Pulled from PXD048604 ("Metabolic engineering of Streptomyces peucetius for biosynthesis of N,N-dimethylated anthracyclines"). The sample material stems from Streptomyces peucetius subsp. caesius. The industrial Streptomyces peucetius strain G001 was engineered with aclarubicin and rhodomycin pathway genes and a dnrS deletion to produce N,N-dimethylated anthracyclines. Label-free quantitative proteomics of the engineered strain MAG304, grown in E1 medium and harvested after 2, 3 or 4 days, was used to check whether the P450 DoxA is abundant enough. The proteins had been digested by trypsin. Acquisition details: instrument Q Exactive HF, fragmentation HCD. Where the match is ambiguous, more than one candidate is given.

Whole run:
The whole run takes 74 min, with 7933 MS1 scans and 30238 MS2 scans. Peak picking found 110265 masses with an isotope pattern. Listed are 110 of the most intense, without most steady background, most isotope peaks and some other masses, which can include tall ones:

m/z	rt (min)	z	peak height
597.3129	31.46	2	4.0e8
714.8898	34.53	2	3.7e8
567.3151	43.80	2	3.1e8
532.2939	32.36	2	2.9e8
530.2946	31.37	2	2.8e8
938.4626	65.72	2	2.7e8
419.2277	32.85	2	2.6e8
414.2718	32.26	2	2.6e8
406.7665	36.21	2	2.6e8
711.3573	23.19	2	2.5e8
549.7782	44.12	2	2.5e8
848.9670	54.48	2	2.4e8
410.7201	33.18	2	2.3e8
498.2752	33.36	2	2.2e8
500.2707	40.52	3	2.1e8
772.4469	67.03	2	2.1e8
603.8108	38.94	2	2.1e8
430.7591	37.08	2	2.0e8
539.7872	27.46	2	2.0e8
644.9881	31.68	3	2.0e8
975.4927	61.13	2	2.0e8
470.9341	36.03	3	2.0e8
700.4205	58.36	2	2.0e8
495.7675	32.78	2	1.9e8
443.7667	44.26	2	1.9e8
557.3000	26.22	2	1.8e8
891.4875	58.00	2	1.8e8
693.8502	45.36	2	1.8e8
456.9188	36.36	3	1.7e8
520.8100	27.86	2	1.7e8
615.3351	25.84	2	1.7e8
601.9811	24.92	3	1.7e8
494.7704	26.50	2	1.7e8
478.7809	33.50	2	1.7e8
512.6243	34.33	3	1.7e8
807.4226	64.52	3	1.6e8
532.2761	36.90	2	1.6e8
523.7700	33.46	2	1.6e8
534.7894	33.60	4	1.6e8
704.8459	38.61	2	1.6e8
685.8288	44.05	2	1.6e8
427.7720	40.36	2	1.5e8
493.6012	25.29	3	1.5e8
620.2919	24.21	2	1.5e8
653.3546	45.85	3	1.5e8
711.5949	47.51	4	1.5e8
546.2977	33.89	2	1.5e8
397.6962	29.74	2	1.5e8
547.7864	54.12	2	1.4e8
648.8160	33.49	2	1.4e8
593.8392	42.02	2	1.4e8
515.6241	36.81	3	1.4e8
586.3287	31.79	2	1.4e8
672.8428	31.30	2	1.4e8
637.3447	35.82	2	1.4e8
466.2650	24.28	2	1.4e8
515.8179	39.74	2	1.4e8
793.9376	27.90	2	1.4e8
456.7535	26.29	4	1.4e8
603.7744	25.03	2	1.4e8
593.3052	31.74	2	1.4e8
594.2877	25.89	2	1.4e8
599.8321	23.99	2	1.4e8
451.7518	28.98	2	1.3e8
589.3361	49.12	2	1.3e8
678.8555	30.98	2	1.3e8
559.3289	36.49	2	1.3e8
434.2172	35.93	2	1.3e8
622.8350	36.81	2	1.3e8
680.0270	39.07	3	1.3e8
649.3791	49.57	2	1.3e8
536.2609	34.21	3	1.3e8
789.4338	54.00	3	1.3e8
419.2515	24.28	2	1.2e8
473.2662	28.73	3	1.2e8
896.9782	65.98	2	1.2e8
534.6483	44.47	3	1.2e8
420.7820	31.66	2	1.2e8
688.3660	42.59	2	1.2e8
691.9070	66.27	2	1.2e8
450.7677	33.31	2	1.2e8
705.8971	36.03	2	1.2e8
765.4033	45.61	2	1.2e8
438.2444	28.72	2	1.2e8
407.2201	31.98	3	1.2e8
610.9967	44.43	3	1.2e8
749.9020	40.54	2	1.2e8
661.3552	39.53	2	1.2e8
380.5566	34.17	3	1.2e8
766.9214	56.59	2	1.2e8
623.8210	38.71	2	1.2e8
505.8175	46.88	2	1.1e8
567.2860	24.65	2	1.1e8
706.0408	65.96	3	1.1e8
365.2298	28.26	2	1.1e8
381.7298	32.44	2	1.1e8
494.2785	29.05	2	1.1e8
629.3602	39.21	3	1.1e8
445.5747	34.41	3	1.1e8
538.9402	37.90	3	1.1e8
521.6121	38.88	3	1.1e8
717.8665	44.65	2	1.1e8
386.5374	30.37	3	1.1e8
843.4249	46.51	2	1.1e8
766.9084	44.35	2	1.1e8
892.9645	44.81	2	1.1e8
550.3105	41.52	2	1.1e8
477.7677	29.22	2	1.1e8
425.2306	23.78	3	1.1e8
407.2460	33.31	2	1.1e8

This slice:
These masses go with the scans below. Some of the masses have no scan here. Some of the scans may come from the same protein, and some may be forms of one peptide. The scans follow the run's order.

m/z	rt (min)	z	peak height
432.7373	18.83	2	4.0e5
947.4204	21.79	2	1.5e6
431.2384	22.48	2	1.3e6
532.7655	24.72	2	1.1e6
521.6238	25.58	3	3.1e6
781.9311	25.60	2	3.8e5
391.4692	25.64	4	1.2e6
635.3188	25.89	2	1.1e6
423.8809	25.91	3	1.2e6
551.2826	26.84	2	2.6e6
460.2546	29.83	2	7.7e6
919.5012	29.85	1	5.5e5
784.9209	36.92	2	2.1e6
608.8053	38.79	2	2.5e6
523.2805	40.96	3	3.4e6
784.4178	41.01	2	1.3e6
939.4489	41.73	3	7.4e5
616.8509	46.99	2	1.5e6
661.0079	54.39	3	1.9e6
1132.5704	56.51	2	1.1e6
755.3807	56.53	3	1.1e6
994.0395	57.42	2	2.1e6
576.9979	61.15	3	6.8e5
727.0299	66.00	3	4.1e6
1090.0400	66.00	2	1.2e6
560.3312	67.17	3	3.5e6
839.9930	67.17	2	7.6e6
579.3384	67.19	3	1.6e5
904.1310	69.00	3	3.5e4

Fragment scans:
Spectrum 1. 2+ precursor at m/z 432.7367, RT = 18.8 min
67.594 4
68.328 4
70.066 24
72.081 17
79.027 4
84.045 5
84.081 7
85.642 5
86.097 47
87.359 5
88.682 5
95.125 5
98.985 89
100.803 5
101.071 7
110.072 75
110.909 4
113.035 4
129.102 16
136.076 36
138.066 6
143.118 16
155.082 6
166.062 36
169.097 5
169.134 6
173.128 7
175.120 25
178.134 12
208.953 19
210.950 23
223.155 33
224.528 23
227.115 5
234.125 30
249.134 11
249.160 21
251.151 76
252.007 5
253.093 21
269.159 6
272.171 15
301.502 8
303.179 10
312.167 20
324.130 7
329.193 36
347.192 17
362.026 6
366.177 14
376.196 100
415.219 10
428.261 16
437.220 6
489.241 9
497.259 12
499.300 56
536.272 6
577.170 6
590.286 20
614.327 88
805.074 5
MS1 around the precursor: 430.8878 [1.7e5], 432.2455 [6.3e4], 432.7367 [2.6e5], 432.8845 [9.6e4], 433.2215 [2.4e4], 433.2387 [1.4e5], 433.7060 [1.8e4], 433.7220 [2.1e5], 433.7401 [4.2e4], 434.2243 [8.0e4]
Annotated peaks: 70.066 (Imm-P), 72.081 (Imm-V), 86.097 (Imm-L/I), 110.072 (Imm-H), 155.082 (int. PG), 175.120 (y1), 223.155 (a2), 251.151 (b2), 253.093 (int. HD), 312.167 (y3-NH3), 324.130 (int. HDA), 329.193 (y3), 366.177 (b3), 376.196 (y7^2+), 428.261 (y4), 499.300 (y5), 614.327 (y6)
Best match: LHDAVPGR
Reliability: 0.90
Runners-up: none in contention
From: 3-hydroxyacyl-CoA dehydrogenase (OGH68_18865, A0ABY6I9E0)

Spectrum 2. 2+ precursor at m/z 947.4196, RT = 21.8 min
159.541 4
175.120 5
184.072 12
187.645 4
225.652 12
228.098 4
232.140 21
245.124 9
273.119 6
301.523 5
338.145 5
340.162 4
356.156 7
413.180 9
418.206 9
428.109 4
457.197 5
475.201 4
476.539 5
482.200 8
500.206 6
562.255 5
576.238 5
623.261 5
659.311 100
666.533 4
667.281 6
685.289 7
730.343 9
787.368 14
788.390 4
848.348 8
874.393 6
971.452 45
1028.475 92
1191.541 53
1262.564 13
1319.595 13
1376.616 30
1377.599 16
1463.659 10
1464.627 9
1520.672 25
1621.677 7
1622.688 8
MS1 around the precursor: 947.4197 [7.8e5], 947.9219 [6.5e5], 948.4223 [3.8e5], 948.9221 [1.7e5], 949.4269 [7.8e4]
Annotated peaks: 175.120 (y1), 184.072 (b3-H2O), 232.140 (y2), 245.124 (a4), 273.119 (b4), 356.156 (b5-H2O), 413.180 (b6-H2O), 418.206 (y4), 500.206 (b7-H2O), 562.255 (y6), 659.311 (y7), 685.289 (b10-H2O), 730.343 (y8), 787.368 (y9), 848.348 (b11-H2O), 874.393 (y10), 971.452 (y11), 1028.475 (y12), 1191.541 (y13), 1262.564 (y14), 1319.595 (y15), 1376.616 (y16), 1463.659 (y17), 1520.672 (y18)
Best match: GSGATGSGGAYGPSGAPGSGEGR
Reliability: 0.99
Runners-up: none in contention

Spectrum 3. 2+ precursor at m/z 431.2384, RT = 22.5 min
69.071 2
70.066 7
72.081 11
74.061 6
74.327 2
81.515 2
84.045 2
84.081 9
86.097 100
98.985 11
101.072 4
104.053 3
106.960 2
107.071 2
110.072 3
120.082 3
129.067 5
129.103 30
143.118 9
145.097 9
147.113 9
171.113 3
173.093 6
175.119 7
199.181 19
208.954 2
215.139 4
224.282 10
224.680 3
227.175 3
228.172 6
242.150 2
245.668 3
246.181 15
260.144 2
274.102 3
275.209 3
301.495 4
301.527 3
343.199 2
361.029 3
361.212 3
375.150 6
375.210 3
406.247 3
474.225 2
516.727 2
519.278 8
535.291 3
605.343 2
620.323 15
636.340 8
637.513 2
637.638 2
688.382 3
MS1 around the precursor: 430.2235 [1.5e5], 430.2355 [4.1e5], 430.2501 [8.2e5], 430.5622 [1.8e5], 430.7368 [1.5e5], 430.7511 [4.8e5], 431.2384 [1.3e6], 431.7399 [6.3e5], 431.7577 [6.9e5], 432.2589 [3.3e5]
Annotated peaks: 72.081 (Imm-V), 74.061 (Imm-T), 84.081 (Imm-K-NH3), 86.097 (Imm-L/I), 101.072 (a2), 129.067 (b2), 129.103 (y1-H2O), 143.118 (int. GI-CO), 147.113 (y1), 171.113 (int. GI), 215.139 (int. IT), 228.172 (y2-H2O), 242.150 (b3), 246.181 (y2), 260.144 (y5^2+), 274.102 (int. SAD), 343.199 (b4), 361.212 (y3), 375.150 (int. TSAD), 519.278 (y5), 620.323 (y6)
Best match: AGITSADVK
Reliability: 0.99
Runners-up: none in contention
From: Glycerol kinase (glpK, A0ABY6I5T2)

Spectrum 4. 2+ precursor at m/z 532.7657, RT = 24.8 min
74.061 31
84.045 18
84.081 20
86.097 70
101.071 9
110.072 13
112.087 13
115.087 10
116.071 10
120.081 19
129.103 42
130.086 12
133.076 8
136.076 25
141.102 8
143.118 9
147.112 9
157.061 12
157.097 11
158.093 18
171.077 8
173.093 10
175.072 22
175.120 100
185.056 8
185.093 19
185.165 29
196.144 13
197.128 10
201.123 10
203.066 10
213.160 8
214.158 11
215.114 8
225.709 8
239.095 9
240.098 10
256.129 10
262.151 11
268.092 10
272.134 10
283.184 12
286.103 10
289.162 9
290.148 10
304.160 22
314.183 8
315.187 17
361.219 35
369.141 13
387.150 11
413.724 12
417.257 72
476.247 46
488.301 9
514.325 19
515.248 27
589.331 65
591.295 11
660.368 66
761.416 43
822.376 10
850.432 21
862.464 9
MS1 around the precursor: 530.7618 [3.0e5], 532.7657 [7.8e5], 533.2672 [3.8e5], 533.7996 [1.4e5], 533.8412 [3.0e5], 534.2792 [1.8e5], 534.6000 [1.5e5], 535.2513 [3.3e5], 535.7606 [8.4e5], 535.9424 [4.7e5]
Annotated peaks: 74.061 (Imm-T), 86.097 (Imm-L/I), 112.087 (Imm-R-NH3), 158.093 (y1-NH3), 173.093 (int. TA), 175.072 (a2), 175.120 (y1), 185.056 (b2-H2O), 203.066 (b2), 262.151 (y2), 286.103 (b3-H2O), 361.219 (y3), 387.150 (b4-H2O), 476.247 (y4), 589.331 (y5), 660.368 (y6), 761.416 (y7), 862.464 (y8)
Best match: DSTTAIDVSR
Reliability: 0.99
Runners-up: none in contention
From: 3-hydroxyacyl-CoA dehydrogenase (OGH68_18865, A0ABY6I9E0)

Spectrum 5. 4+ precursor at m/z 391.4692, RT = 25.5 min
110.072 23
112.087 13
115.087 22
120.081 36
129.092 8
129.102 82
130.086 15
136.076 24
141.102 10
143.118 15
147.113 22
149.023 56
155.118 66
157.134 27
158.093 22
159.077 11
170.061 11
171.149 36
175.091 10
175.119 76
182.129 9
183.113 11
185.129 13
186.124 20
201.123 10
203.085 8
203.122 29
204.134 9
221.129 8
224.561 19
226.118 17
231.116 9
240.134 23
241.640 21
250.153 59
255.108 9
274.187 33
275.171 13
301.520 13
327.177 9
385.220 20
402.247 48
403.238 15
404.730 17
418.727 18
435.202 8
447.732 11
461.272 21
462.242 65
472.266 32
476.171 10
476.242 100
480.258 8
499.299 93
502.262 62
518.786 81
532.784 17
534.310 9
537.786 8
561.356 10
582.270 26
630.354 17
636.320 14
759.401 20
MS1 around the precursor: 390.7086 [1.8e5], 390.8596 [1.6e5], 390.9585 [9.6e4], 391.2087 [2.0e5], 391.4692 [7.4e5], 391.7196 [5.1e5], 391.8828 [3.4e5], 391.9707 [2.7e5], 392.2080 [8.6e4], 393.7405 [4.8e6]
Annotated peaks: 112.087 (Imm-R-NH3), 158.093 (y1-NH3), 175.119 (y1), 226.118 (int. APG), 241.640 (y4-NH3^2+), 250.153 (y4^2+), 255.108 (b2-NH3), 274.187 (y2), 327.177 (b6^2+), 385.220 (y3-NH3), 402.247 (y3), 447.732 (b9^2+), 476.242 (b10^2+), 499.299 (y4), 532.784 (b11^2+), 636.320 (b6-NH3)
Best match: DRAPGRPSGGLPQVR
Reliability: 0.99
Runners-up: none in contention

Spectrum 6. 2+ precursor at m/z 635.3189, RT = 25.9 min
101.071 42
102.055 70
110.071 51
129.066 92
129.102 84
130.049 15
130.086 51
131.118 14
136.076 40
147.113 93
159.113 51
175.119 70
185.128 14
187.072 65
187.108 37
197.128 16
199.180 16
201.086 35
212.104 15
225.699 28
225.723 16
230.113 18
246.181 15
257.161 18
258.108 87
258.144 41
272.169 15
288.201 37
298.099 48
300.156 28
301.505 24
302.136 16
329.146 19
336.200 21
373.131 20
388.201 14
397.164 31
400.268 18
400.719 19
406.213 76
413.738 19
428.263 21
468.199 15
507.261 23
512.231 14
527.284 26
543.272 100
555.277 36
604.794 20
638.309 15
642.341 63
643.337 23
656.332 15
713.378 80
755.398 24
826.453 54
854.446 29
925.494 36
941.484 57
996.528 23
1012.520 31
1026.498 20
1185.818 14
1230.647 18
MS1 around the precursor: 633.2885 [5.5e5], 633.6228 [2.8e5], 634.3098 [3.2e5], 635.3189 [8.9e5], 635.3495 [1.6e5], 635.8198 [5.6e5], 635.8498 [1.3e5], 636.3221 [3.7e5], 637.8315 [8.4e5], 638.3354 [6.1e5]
Annotated peaks: 101.071 (a2), 102.055 (Imm-E), 110.071 (Imm-H), 129.066 (b2), 129.102 (y1-H2O), 130.086 (y1-NH3), 147.113 (y1), 185.128 (int. LA), 187.072 (int. GE), 201.086 (int. EA), 230.113 (a3), 246.181 (y2), 258.108 (b3), 298.099 (int. HC[Carbamidomethyl]), 300.156 (int. ADL), 329.146 (b4), 388.201 (y3-H2O), 397.164 (int. VHC[Carbamidomethyl]), 406.213 (y3), 413.738 (y7^2+), 468.199 (int. AVHC[Carbamidomethyl]), 543.272 (y4), 642.341 (y5), 713.378 (y6), 941.484 (y8), 1012.520 (y9)
Best match: AGEADLAVHC[Carbamidomethyl]VK
Reliability: 0.99
Runners-up: none in contention
From: Porphobilinogen deaminase (hemC, A0ABY6I6J3)

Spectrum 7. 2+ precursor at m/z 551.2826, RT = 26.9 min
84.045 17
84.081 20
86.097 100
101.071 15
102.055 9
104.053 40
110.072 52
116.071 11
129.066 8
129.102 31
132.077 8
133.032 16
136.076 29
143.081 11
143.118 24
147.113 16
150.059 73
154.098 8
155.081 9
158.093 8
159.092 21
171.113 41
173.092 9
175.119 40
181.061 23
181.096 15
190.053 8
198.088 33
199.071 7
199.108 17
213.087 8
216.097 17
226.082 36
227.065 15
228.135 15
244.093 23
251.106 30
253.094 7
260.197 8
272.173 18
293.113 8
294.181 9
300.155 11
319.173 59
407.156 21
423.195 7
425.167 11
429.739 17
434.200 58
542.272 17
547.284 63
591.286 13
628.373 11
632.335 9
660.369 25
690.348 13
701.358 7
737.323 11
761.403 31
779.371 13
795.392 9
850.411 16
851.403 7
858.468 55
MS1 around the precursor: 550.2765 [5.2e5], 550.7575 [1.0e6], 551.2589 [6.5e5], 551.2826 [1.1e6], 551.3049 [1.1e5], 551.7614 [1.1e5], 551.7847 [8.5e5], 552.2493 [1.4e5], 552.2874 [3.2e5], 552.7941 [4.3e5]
Annotated peaks: 84.045 (Imm-Q-NH3), 86.097 (Imm-L/I), 101.071 (a1), 158.093 (y1-NH3), 171.113 (int. PT-CO), 175.119 (y1), 181.096 (int. PT-H2O), 199.108 (int. PT), 213.087 (int. DP), 216.097 (a2), 226.082 (b2-H2O), 227.065 (b2-NH3), 244.093 (b2), 319.173 (y3), 425.167 (b4-NH3), 429.739 (y8^2+), 434.200 (y4), 542.272 (precursor-H2O^2+), 547.284 (y5), 660.369 (y6), 858.468 (y8)
Best match: QDPTIIN[Deamidated]GSR
Reliability: 0.99
Runners-up: none in contention

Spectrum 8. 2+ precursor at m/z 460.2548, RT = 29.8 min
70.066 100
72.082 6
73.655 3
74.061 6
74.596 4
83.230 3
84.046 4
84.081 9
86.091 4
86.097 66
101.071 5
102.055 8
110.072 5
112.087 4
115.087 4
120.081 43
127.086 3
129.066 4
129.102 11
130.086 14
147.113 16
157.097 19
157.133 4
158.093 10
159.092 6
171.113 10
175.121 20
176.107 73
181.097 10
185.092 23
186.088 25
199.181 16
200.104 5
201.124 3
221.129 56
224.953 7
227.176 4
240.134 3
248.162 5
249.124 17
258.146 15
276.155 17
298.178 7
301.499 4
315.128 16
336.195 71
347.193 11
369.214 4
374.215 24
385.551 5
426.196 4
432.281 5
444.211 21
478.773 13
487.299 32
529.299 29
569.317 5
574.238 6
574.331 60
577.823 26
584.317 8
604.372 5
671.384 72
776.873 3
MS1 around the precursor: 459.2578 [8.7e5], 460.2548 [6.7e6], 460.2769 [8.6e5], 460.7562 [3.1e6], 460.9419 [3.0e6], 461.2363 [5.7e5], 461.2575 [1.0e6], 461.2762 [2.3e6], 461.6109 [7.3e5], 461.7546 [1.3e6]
Annotated peaks: 70.066 (Imm-P), 74.061 (Imm-T), 84.046 (Imm-Q-NH3), 86.097 (Imm-L/I), 101.071 (Imm-Q), 112.087 (Imm-R-NH3), 120.081 (Imm-F), 157.097 (int. PS-CO), 158.093 (y1-NH3), 175.121 (y1), 185.092 (int. PS), 200.104 (int. AQ), 201.124 (int. SL), 221.129 (a2), 249.124 (b2), 298.178 (int. PSL), 336.195 (y6^2+), 369.214 (int. PSLA), 374.215 (y3), 487.299 (y4), 574.331 (y5), 671.384 (y6)
Best match: FTPSLAQR
Reliability: 0.98
Runners-up: none in contention
From: 3-hydroxyacyl-CoA dehydrogenase (OGH68_18865, A0ABY6I9E0)

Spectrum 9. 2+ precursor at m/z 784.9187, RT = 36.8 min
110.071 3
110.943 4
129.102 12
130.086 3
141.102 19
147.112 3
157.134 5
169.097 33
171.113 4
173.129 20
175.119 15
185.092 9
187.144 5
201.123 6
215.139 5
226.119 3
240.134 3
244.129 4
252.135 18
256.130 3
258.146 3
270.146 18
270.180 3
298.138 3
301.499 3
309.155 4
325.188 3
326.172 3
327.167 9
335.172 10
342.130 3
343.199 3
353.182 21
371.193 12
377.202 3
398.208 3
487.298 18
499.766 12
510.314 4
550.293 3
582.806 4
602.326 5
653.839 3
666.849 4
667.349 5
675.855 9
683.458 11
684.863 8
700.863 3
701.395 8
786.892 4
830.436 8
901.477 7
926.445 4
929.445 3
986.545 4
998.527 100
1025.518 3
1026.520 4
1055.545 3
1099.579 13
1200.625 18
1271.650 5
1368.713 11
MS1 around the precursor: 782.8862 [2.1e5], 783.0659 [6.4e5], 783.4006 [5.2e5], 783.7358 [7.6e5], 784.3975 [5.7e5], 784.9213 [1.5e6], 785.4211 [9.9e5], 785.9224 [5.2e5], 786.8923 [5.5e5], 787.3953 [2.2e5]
Annotated peaks: 141.102 (int. PA-CO), 169.097 (int. PA), 171.113 (int. AV), 173.129 (a2), 175.119 (y1), 201.123 (b2), 252.135 (int. PAT-H2O), 270.146 (int. PAT), 270.180 (a3), 298.138 (int. PAE), 371.193 (int. PATT), 487.298 (y5), 499.766 (y10^2+), 550.293 (y11^2+), 602.326 (y6), 675.855 (y14-H2O^2+), 684.863 (y14^2+), 701.395 (y7), 830.436 (y8), 901.477 (y9), 998.527 (y10), 1099.579 (y11), 1200.625 (y12), 1271.650 (y13), 1368.713 (y14)
Best match: TVPATTPAEVDAAVAR
Reliability: 0.99
Runners-up: none in contention

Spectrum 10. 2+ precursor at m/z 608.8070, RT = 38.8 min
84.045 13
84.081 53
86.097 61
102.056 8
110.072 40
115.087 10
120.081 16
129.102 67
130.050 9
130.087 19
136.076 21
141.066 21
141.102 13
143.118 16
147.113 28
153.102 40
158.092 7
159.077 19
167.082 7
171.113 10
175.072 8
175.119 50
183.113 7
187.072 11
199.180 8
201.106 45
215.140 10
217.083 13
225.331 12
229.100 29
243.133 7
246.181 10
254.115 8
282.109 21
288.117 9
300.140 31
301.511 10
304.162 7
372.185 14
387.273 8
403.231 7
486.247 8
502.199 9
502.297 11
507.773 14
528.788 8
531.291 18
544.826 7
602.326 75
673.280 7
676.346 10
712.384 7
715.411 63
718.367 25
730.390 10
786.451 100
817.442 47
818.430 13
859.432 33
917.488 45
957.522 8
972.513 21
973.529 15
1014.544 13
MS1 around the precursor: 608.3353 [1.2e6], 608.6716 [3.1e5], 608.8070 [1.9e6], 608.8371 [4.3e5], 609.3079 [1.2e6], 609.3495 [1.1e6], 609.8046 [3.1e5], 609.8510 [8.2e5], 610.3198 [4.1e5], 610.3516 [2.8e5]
Annotated peaks: 84.045 (Imm-E-H2O), 86.097 (Imm-L/I), 102.056 (Imm-E), 158.092 (y1-NH3), 175.072 (a2), 175.119 (y1), 282.109 (b3-H2O), 300.140 (int. PMA), 304.162 (y2), 403.231 (y3), 502.199 (b5), 507.773 (y9^2+), 531.291 (y4), 602.326 (y5), 715.411 (y6), 786.451 (y7), 917.488 (y8), 1014.544 (y9)
Best match: DSPMALAQVER
Reliability: 0.99
Runners-up: none in contention
From: Porphobilinogen deaminase (hemC, A0ABY6I6J3)

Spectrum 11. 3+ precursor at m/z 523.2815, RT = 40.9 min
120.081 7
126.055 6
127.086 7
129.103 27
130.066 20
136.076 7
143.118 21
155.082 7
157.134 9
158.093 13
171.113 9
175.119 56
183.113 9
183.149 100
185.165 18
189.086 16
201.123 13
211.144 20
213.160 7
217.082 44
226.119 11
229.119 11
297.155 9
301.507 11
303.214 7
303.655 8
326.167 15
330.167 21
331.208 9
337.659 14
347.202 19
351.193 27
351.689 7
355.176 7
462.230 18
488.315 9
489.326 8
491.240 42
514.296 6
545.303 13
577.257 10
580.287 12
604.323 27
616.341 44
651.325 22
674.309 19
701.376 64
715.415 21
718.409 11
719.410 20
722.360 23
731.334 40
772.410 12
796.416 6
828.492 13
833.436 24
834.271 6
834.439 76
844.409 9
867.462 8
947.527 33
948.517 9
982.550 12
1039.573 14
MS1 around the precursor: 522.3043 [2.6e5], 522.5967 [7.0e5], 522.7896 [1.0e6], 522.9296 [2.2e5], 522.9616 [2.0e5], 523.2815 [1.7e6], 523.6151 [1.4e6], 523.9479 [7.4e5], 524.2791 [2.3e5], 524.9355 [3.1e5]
Annotated peaks: 158.093 (y1-NH3), 175.119 (y1), 201.123 (a2), 229.119 (b2), 331.208 (y3), 351.193 (y6^2+), 491.240 (y4), 604.323 (y5), 701.376 (y6), 772.410 (y7), 796.416 (b8), 867.462 (b9), 982.550 (y9), 1039.573 (y10)
Best match: LDGDKGPLAPLC[Carbamidomethyl]GVR
Reliability: 0.99
Runners-up: none in contention
Further peaks fit a co-eluting peptide: SELVAALADR (2+, m/z 522.79): 217.082 (b2), 330.167 (b3), 545.303 (y5), 616.341 (y6), 828.492 (y8)

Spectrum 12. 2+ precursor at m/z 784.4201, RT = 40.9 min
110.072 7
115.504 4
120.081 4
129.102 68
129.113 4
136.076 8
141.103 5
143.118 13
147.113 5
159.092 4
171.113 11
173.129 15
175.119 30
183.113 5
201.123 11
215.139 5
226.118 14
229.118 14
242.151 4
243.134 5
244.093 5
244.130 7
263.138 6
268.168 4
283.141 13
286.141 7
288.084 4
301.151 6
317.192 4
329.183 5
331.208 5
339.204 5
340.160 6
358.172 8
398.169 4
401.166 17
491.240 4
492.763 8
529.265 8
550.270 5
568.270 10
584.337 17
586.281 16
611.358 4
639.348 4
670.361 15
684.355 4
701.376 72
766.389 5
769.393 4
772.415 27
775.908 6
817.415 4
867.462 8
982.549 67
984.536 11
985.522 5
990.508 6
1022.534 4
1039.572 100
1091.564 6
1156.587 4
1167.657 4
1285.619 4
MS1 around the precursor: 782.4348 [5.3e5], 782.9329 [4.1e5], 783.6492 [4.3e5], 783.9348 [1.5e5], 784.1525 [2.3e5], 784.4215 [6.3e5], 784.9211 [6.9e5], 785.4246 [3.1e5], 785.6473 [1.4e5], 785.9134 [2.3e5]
The same neutral mass as scan 11, in a different charge state and at about the same time. Recurring here: scan 11's b9, y1, y3, y4, y6, y7, y9 and y10.
Annotated peaks: 129.113 (Imm-R), 175.119 (y1), 201.123 (a2), 229.118 (b2), 244.130 (int. DK), 268.168 (int. GPL), 286.141 (b3), 288.084 (int. DGD), 301.151 (int. GDK), 331.208 (y3), 339.204 (int. GPLA), 358.172 (int. GDKG), 401.166 (b4), 491.240 (y4), 529.265 (b5), 568.270 (b6-H2O), 584.337 (y11^2+), 586.281 (b6), 670.361 (y13^2+), 684.355 (y6-NH3), 701.376 (y6), 772.415 (y7), 775.908 (precursor-NH3^2+), 867.462 (b9), 982.549 (y9), 1039.572 (y10), 1167.657 (y11)
Best match: LDGDKGPLAPLC[Carbamidomethyl]GVR
Reliability: 0.99
Runners-up: none in contention

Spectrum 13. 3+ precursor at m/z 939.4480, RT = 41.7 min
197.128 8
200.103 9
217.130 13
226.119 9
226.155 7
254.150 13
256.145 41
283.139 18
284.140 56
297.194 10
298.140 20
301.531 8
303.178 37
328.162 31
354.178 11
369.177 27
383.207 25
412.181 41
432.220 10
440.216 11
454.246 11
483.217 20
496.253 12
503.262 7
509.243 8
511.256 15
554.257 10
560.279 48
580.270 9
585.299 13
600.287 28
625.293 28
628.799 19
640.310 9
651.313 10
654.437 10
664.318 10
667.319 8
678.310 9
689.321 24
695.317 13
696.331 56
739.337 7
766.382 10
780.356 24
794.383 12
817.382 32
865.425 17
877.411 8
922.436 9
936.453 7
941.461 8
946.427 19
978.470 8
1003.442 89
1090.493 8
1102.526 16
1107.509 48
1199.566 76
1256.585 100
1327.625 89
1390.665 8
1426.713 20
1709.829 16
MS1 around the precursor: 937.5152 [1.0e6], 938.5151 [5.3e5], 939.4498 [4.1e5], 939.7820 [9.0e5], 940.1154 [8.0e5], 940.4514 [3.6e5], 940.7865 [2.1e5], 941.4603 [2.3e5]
Annotated peaks: 197.128 (int. PV), 200.103 (b3), 226.119 (int. QP), 254.150 (int. GPV), 256.145 (int. PW-CO), 283.139 (int. GQP), 284.140 (int. PW), 298.140 (int. PAE), 303.178 (y2), 328.162 (b4), 354.178 (int. AGQP), 369.177 (int. PAEA), 383.207 (int. PWV), 412.181 (int. PGQE), 432.220 (y3), 454.246 (int. PWVA), 496.253 (b6), 503.262 (y4), 560.279 (y5), 600.287 (y11^2+), 625.293 (b7), 628.799 (y12^2+), 664.318 (y13^2+), 689.321 (y6), 695.317 (int. PGQEPW), 696.331 (b8), 817.382 (y7), 946.427 (y8), 978.470 (b11), 1003.442 (y9), 1090.493 (b12-NH3), 1102.526 (y10), 1107.509 (b12), 1199.566 (y11), 1256.585 (y12), 1327.625 (y13), 1709.829 (y16)
Best match: AAGQPAEAPGQEPWVAGPVGEQEGAEQR
Reliability: 0.99
Runners-up: none in contention

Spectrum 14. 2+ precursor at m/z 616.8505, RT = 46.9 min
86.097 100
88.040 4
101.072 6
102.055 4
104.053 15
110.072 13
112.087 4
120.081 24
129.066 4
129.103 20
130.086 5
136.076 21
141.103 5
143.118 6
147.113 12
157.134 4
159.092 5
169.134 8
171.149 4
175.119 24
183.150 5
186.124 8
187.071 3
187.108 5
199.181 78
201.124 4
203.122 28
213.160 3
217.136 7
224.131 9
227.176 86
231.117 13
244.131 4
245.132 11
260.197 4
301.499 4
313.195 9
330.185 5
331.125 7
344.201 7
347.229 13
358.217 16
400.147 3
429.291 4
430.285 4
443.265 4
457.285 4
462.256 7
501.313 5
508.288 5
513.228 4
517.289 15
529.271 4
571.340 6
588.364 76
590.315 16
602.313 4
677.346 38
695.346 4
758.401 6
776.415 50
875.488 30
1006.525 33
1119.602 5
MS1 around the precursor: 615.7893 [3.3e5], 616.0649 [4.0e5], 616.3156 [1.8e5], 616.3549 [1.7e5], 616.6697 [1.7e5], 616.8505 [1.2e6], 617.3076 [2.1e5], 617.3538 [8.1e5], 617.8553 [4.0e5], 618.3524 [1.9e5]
Annotated peaks: 86.097 (Imm-L/I), 88.040 (Imm-D), 101.072 (int. GA-CO), 104.053 (Imm-M), 129.066 (int. GA), 129.103 (y1-H2O), 130.086 (y1-NH3), 147.113 (y1), 187.071 (int. AD), 187.108 (int. VS), 199.181 (a2), 201.124 (int. SL), 203.122 (int. MV-CO), 217.136 (int. LM-CO), 227.176 (b2), 231.117 (int. MV), 244.131 (int. VSG), 245.132 (int. LM), 260.197 (y2), 330.185 (int. MVV), 331.125 (int. SGAD), 344.201 (int. LMV), 347.229 (y3), 358.217 (b3), 429.291 (a4), 443.265 (int. LMVV), 457.285 (b4), 462.256 (y4), 590.315 (y6), 677.346 (y7), 758.401 (y8-H2O), 776.415 (y8), 875.488 (y9), 1006.525 (y10), 1119.602 (y11)
Best match: ILMVVSGADSLK
Reliability: 0.99
Runners-up: none in contention
From: Type 1 glutamine amidotransferase domain-containing protein (OGH68_01865, A0ABY6I049)

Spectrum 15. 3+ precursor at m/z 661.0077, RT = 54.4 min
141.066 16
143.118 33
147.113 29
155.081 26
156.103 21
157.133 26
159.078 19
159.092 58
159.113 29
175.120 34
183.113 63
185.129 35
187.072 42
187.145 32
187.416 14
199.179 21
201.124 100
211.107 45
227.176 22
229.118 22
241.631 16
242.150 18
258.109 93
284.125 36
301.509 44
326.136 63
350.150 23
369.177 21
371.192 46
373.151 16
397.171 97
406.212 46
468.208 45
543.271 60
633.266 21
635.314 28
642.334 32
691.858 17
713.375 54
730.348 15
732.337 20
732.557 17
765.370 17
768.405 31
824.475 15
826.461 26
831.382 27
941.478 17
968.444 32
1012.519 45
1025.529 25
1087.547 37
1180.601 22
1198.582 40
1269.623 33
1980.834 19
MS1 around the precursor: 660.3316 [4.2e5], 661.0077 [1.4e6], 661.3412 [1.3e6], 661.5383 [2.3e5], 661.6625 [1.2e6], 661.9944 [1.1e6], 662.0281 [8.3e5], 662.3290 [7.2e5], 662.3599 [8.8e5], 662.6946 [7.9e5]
Against scan 6, this peptide measures about 711.38 Da heavier. The peaks in common include that scan's y1, y3, y4, y5, y6, y8 and y9.
Annotated peaks: 147.113 (y1), 157.133 (int. AL-CO), 185.129 (int. AL), 187.072 (int. DA), 199.179 (int. LL-CO), 201.124 (a2), 211.107 (b2-H2O), 227.176 (int. LL), 229.118 (b2), 242.150 (int. LAG), 258.109 (int. DAA), 326.136 (b3-H2O), 371.192 (int. DAAL), 397.171 (b4-H2O), 406.212 (y3), 468.208 (b5-H2O), 543.271 (y4), 635.314 (y12^2+), 642.334 (y5), 691.858 (y13^2+), 713.375 (y6), 826.461 (y7), 941.478 (y8), 1012.519 (y9), 1198.582 (y11), 1269.623 (y12)
Best match: EVDAALLAGEADLAVHC[Carbamidomethyl]VK
Reliability: 0.99
Runners-up: none in contention
From: Porphobilinogen deaminase (hemC, A0ABY6I6J3)

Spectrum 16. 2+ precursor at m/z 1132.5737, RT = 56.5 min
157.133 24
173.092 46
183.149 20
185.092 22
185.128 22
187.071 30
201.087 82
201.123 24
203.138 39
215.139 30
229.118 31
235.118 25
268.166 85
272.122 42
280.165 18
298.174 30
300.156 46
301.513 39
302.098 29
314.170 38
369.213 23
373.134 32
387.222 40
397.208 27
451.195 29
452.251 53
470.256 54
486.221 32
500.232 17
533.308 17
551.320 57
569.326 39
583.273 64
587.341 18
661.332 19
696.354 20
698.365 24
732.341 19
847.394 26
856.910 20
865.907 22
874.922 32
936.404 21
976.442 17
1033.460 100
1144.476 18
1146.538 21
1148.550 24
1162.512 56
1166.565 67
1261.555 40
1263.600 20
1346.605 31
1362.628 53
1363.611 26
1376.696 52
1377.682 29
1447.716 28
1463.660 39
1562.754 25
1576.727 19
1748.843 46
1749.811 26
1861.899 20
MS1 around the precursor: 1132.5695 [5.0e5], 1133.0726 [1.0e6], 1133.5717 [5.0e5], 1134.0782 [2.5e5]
Annotated peaks: 173.092 (b2), 185.128 (y2-H2O), 203.138 (y2), 268.166 (b3-H2O), 272.122 (int. AEA), 300.156 (int. IAD), 302.098 (int. DAD), 314.170 (y3-H2O), 369.213 (b4-H2O), 373.134 (int. ADAD), 387.222 (b4), 397.208 (int. PIAD), 451.195 (int. EPHS), 470.256 (b5-H2O), 569.326 (b6-H2O), 583.273 (int. PIADAD), 587.341 (b6), 661.332 (int. PHSEPI), 698.365 (b7-H2O), 865.907 (b17-H2O^2+), 874.922 (b17^2+), 1148.550 (b11-H2O), 1166.565 (b11), 1263.600 (b12), 1376.696 (b13), 1447.716 (b14), 1562.754 (b15), 1748.843 (b17), 1861.899 (b18)
Best match: ATLTTVEPHSEPIADADLAEAL
Reliability: 0.99
Runners-up: none in contention

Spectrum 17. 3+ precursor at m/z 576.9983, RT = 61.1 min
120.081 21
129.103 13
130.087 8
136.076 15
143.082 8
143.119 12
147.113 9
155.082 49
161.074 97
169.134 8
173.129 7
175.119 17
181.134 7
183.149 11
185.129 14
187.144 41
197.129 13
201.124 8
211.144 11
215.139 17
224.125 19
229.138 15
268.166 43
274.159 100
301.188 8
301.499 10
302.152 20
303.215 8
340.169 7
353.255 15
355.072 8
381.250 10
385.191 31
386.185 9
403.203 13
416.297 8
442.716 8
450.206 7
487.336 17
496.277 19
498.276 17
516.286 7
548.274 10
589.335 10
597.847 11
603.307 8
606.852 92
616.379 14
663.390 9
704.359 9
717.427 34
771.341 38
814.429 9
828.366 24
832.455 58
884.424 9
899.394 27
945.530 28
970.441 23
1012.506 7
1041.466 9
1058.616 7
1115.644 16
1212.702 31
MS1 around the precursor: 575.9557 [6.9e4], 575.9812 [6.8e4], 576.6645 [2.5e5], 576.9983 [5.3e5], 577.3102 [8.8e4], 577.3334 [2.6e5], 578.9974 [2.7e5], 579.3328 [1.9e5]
Annotated peaks: none
Best match: no peptide assigned

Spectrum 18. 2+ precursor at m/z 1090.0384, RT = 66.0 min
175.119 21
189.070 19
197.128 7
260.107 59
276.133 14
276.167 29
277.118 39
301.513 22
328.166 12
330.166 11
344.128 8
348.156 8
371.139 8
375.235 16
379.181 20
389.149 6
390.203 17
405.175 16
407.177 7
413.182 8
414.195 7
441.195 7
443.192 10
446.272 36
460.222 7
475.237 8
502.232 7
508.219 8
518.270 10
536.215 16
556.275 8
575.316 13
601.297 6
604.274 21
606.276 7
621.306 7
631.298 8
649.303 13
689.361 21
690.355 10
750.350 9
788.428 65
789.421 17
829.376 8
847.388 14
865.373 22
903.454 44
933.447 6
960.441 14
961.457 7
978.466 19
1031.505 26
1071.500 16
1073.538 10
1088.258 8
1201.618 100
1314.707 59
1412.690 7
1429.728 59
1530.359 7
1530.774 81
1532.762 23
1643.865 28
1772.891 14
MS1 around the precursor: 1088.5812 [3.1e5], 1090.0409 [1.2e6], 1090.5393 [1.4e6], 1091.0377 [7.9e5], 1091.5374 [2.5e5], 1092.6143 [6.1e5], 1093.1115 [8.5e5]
Annotated peaks: 175.119 (y1), 189.070 (b2), 260.107 (b3), 276.133 (int. GAF), 276.167 (y2), 277.118 (int. FE), 330.166 (int. LTD), 348.156 (int. AFE), 375.235 (y3), 379.181 (a4), 390.203 (int. FEL), 405.175 (int. GAFE), 407.177 (b4), 446.272 (y4), 536.215 (b5), 575.316 (y5), 621.306 (a6), 631.298 (b6-H2O), 649.303 (b6), 689.361 (y6), 750.350 (b7), 788.428 (y7), 865.373 (b8), 903.454 (y8), 978.466 (b9), 1031.505 (y9), 1071.500 (y10-NH3), 1073.538 (b10-H2O), 1201.618 (y11), 1314.707 (y12), 1412.690 (y13-NH3), 1429.728 (y13), 1530.774 (y14), 1643.865 (y15), 1772.891 (y16)
Best match: MGAFELTDLIGQDVNEAVTR
Reliability: 0.99
Runners-up: none in contention
From: 3-hydroxyacyl-CoA dehydrogenase (OGH68_18865, A0ABY6I9E0)

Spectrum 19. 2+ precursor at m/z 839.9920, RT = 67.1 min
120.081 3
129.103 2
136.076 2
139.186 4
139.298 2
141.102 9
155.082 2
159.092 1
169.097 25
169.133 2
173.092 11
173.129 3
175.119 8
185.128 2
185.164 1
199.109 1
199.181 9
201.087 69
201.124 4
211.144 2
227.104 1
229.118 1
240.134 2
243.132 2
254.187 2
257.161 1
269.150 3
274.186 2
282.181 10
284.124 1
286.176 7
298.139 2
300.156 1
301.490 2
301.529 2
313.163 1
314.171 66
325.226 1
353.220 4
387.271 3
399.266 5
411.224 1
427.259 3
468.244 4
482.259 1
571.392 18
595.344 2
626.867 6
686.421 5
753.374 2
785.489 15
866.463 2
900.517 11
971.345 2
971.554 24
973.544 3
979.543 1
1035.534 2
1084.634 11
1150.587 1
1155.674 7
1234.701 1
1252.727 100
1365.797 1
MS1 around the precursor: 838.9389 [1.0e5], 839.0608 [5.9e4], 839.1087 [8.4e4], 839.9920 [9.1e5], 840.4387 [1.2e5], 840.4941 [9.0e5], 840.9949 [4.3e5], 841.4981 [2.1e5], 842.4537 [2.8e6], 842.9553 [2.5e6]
Annotated peaks: 141.102 (int. PA-CO), 169.097 (int. PA), 173.092 (a2), 175.119 (y1), 185.128 (int. AI), 201.087 (b2), 211.144 (int. IP), 243.132 (int. EL), 257.161 (y2-NH3), 274.186 (y2), 282.181 (int. IPA), 286.176 (a3), 300.156 (int. IAD), 314.171 (b3), 353.220 (int. PAIA), 387.271 (y3), 427.259 (b4), 468.244 (int. PAIAD), 571.392 (y5), 595.344 (b6), 626.867 (y12^2+), 686.421 (y6), 785.489 (y7), 900.517 (y8), 971.554 (y9), 1084.634 (y10), 1155.674 (y11), 1252.727 (y12)
Best match: AELIPAIADVDAILVR
Reliability: 0.99
Runners-up: none in contention

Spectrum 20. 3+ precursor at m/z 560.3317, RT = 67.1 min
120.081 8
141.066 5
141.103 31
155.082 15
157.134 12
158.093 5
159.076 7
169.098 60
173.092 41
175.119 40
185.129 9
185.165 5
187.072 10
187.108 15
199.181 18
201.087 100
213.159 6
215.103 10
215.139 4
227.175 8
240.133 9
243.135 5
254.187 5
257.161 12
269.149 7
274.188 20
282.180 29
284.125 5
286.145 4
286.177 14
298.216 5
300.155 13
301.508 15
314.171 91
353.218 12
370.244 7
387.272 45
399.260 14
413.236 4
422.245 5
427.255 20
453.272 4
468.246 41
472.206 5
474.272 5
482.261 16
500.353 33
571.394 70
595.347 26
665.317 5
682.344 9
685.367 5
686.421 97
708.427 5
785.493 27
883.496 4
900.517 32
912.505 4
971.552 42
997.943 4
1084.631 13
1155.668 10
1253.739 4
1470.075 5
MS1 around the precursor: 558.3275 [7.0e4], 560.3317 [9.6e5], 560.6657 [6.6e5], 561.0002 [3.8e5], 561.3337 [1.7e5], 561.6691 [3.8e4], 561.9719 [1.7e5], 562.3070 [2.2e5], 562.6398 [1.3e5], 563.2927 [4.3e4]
The same neutral mass as scan 19, at another charge and at about the same time. Shared peaks include that scan's y3, y5, y6, y7, y8, y9, y10 and y11.
Annotated peaks: 141.103 (int. PA-CO), 157.134 (int. AI-CO), 158.093 (y1-NH3), 159.076 (int. AD-CO), 169.098 (int. PA), 173.092 (a2), 175.119 (y1), 185.129 (int. AI), 185.165 (int. LV-CO), 187.072 (int. AD), 187.108 (int. DV-CO), 199.181 (int. LI-CO), 201.087 (b2), 213.159 (int. LV), 215.103 (int. DV), 215.139 (int. EL-CO), 227.175 (int. LI), 243.135 (int. EL), 257.161 (y2-NH3), 274.188 (y2), 282.180 (int. IPA), 286.177 (a3), 298.216 (int. AIL), 300.155 (int. IAD), 314.171 (b3), 353.218 (int. PAIA), 370.244 (y3-NH3), 387.272 (y3), 399.260 (a4), 427.255 (b4), 453.272 (int. ELIP), 468.246 (int. PAIAD), 500.353 (y4), 571.394 (y5), 595.347 (b6), 686.421 (y6), 708.427 (b7), 785.493 (y7), 883.496 (y8-NH3), 900.517 (y8), 971.552 (y9), 1084.631 (y10), 1155.668 (y11)
Best match: AELIPAIADVDAILVR
Reliability: 0.99
Runners-up: none in contention

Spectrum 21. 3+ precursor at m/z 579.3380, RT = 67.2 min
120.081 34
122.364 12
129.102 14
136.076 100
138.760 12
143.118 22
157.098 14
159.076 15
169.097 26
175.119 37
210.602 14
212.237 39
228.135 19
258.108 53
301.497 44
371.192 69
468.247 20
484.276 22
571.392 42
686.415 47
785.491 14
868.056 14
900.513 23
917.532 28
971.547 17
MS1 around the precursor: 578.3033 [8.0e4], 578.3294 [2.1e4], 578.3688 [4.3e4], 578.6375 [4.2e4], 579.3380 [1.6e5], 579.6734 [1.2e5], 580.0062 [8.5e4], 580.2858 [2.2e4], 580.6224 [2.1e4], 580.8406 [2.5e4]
Relative to scan 20, this peptide measures about 57.02 Da heavier. The peaks in common include scan 20's y1, y5, y6, y7, y8 and y9. Shifted by that mass: that scan's b2 to 258.108, b3 to 371.192, b4 to 484.276.
Annotated peaks: 169.097 (int. PA), 175.119 (y1), 258.108 (b2), 371.192 (b3), 468.247 (int. PAIAD), 484.276 (b4), 571.392 (y5), 686.415 (y6), 785.491 (y7), 900.513 (y8), 971.547 (y9)
Best match: [Carbamidomethyl]-AELIPAIADVDAILVR
Reliability: 0.65
Runners-up: AE[Carbamidomethyl]LIPAIADVDAILVR (0.05)
Too few site-determining ions to place the modification firmly.

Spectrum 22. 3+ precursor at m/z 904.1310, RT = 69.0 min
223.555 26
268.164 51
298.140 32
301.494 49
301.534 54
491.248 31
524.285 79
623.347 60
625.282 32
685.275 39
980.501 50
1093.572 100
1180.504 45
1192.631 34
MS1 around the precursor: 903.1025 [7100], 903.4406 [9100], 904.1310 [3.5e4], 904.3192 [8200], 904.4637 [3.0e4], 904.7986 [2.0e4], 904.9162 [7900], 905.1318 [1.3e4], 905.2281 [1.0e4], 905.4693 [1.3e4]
Annotated peaks: 268.164 (int. PGL), 298.140 (int. PEA), 524.285 (y4), 623.347 (y5), 625.282 (int. PEAPTE), 685.275 (b7), 980.501 (y8), 1093.572 (y9), 1180.504 (b12)
Best match: QSGDPEAPTEPAPGLAVLDELVTTFR
Reliability: 0.60
Runners-up: none in contention

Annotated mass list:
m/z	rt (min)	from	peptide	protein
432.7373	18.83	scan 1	LHDAVPGR	3-hydroxyacyl-CoA dehydrogenase (A0ABY6I9E0)
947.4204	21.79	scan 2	GSGATGSGGAYGPSGAPGSGEGR	-
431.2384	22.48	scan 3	AGITSADVK	glpK
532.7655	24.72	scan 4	DSTTAIDVSR	3-hydroxyacyl-CoA dehydrogenase (A0ABY6I9E0)
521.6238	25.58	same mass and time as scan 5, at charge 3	DRAPGRPSGGLPQVR	-
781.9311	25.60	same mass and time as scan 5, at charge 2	DRAPGRPSGGLPQVR	-
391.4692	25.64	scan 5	DRAPGRPSGGLPQVR	-
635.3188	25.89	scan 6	AGEADLAVHC[Carbamidomethyl]VK	hemC
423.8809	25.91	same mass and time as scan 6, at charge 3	AGEADLAVHC[Carbamidomethyl]VK	hemC
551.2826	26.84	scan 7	QDPTIIN[Deamidated]GSR	-
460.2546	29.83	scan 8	FTPSLAQR	3-hydroxyacyl-CoA dehydrogenase (A0ABY6I9E0)
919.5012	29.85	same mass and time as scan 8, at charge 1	FTPSLAQR	3-hydroxyacyl-CoA dehydrogenase (A0ABY6I9E0)
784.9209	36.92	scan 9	TVPATTPAEVDAAVAR	-
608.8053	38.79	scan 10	DSPMALAQVER	hemC
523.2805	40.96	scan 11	LDGDKGPLAPLC[Carbamidomethyl]GVR	-
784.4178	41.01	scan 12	LDGDKGPLAPLC[Carbamidomethyl]GVR	-
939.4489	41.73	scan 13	AAGQPAEAPGQEPWVAGPVGEQEGAEQR	-
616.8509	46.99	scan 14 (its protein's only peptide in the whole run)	ILMVVSGADSLK	Type 1 glutamine amidotransferase domain-containing protein (A0ABY6I049) (rests on one peptide)
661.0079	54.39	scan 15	EVDAALLAGEADLAVHC[Carbamidomethyl]VK	hemC
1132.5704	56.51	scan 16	ATLTTVEPHSEPIADADLAEAL	-
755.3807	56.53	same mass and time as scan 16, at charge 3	ATLTTVEPHSEPIADADLAEAL	-
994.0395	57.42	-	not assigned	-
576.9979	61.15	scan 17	not assigned	-
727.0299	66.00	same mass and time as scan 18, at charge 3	MGAFELTDLIGQDVNEAVTR	3-hydroxyacyl-CoA dehydrogenase (A0ABY6I9E0)
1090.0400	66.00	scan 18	MGAFELTDLIGQDVNEAVTR	3-hydroxyacyl-CoA dehydrogenase (A0ABY6I9E0)
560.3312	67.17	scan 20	AELIPAIADVDAILVR	-
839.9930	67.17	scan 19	AELIPAIADVDAILVR	-
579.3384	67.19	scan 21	[Carbamidomethyl]-AELIPAIADVDAILVR (uncertain)	-
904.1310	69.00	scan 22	QSGDPEAPTEPAPGLAVLDELVTTFR (uncertain)	-

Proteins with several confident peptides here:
- Scans 1, 4, 8 and 18: 4 peptides of 3-hydroxyacyl-CoA dehydrogenase (OGH68_18865, A0ABY6I9E0). These scans cover residues 5-14, 41-48, 236-255 and 267-274 of its 511 residues.
- Scans 6, 10 and 15: 3 peptides of Porphobilinogen deaminase (hemC, A0ABY6I6J3). These scans cover residues 12-22 and 64-82 of its 310 residues.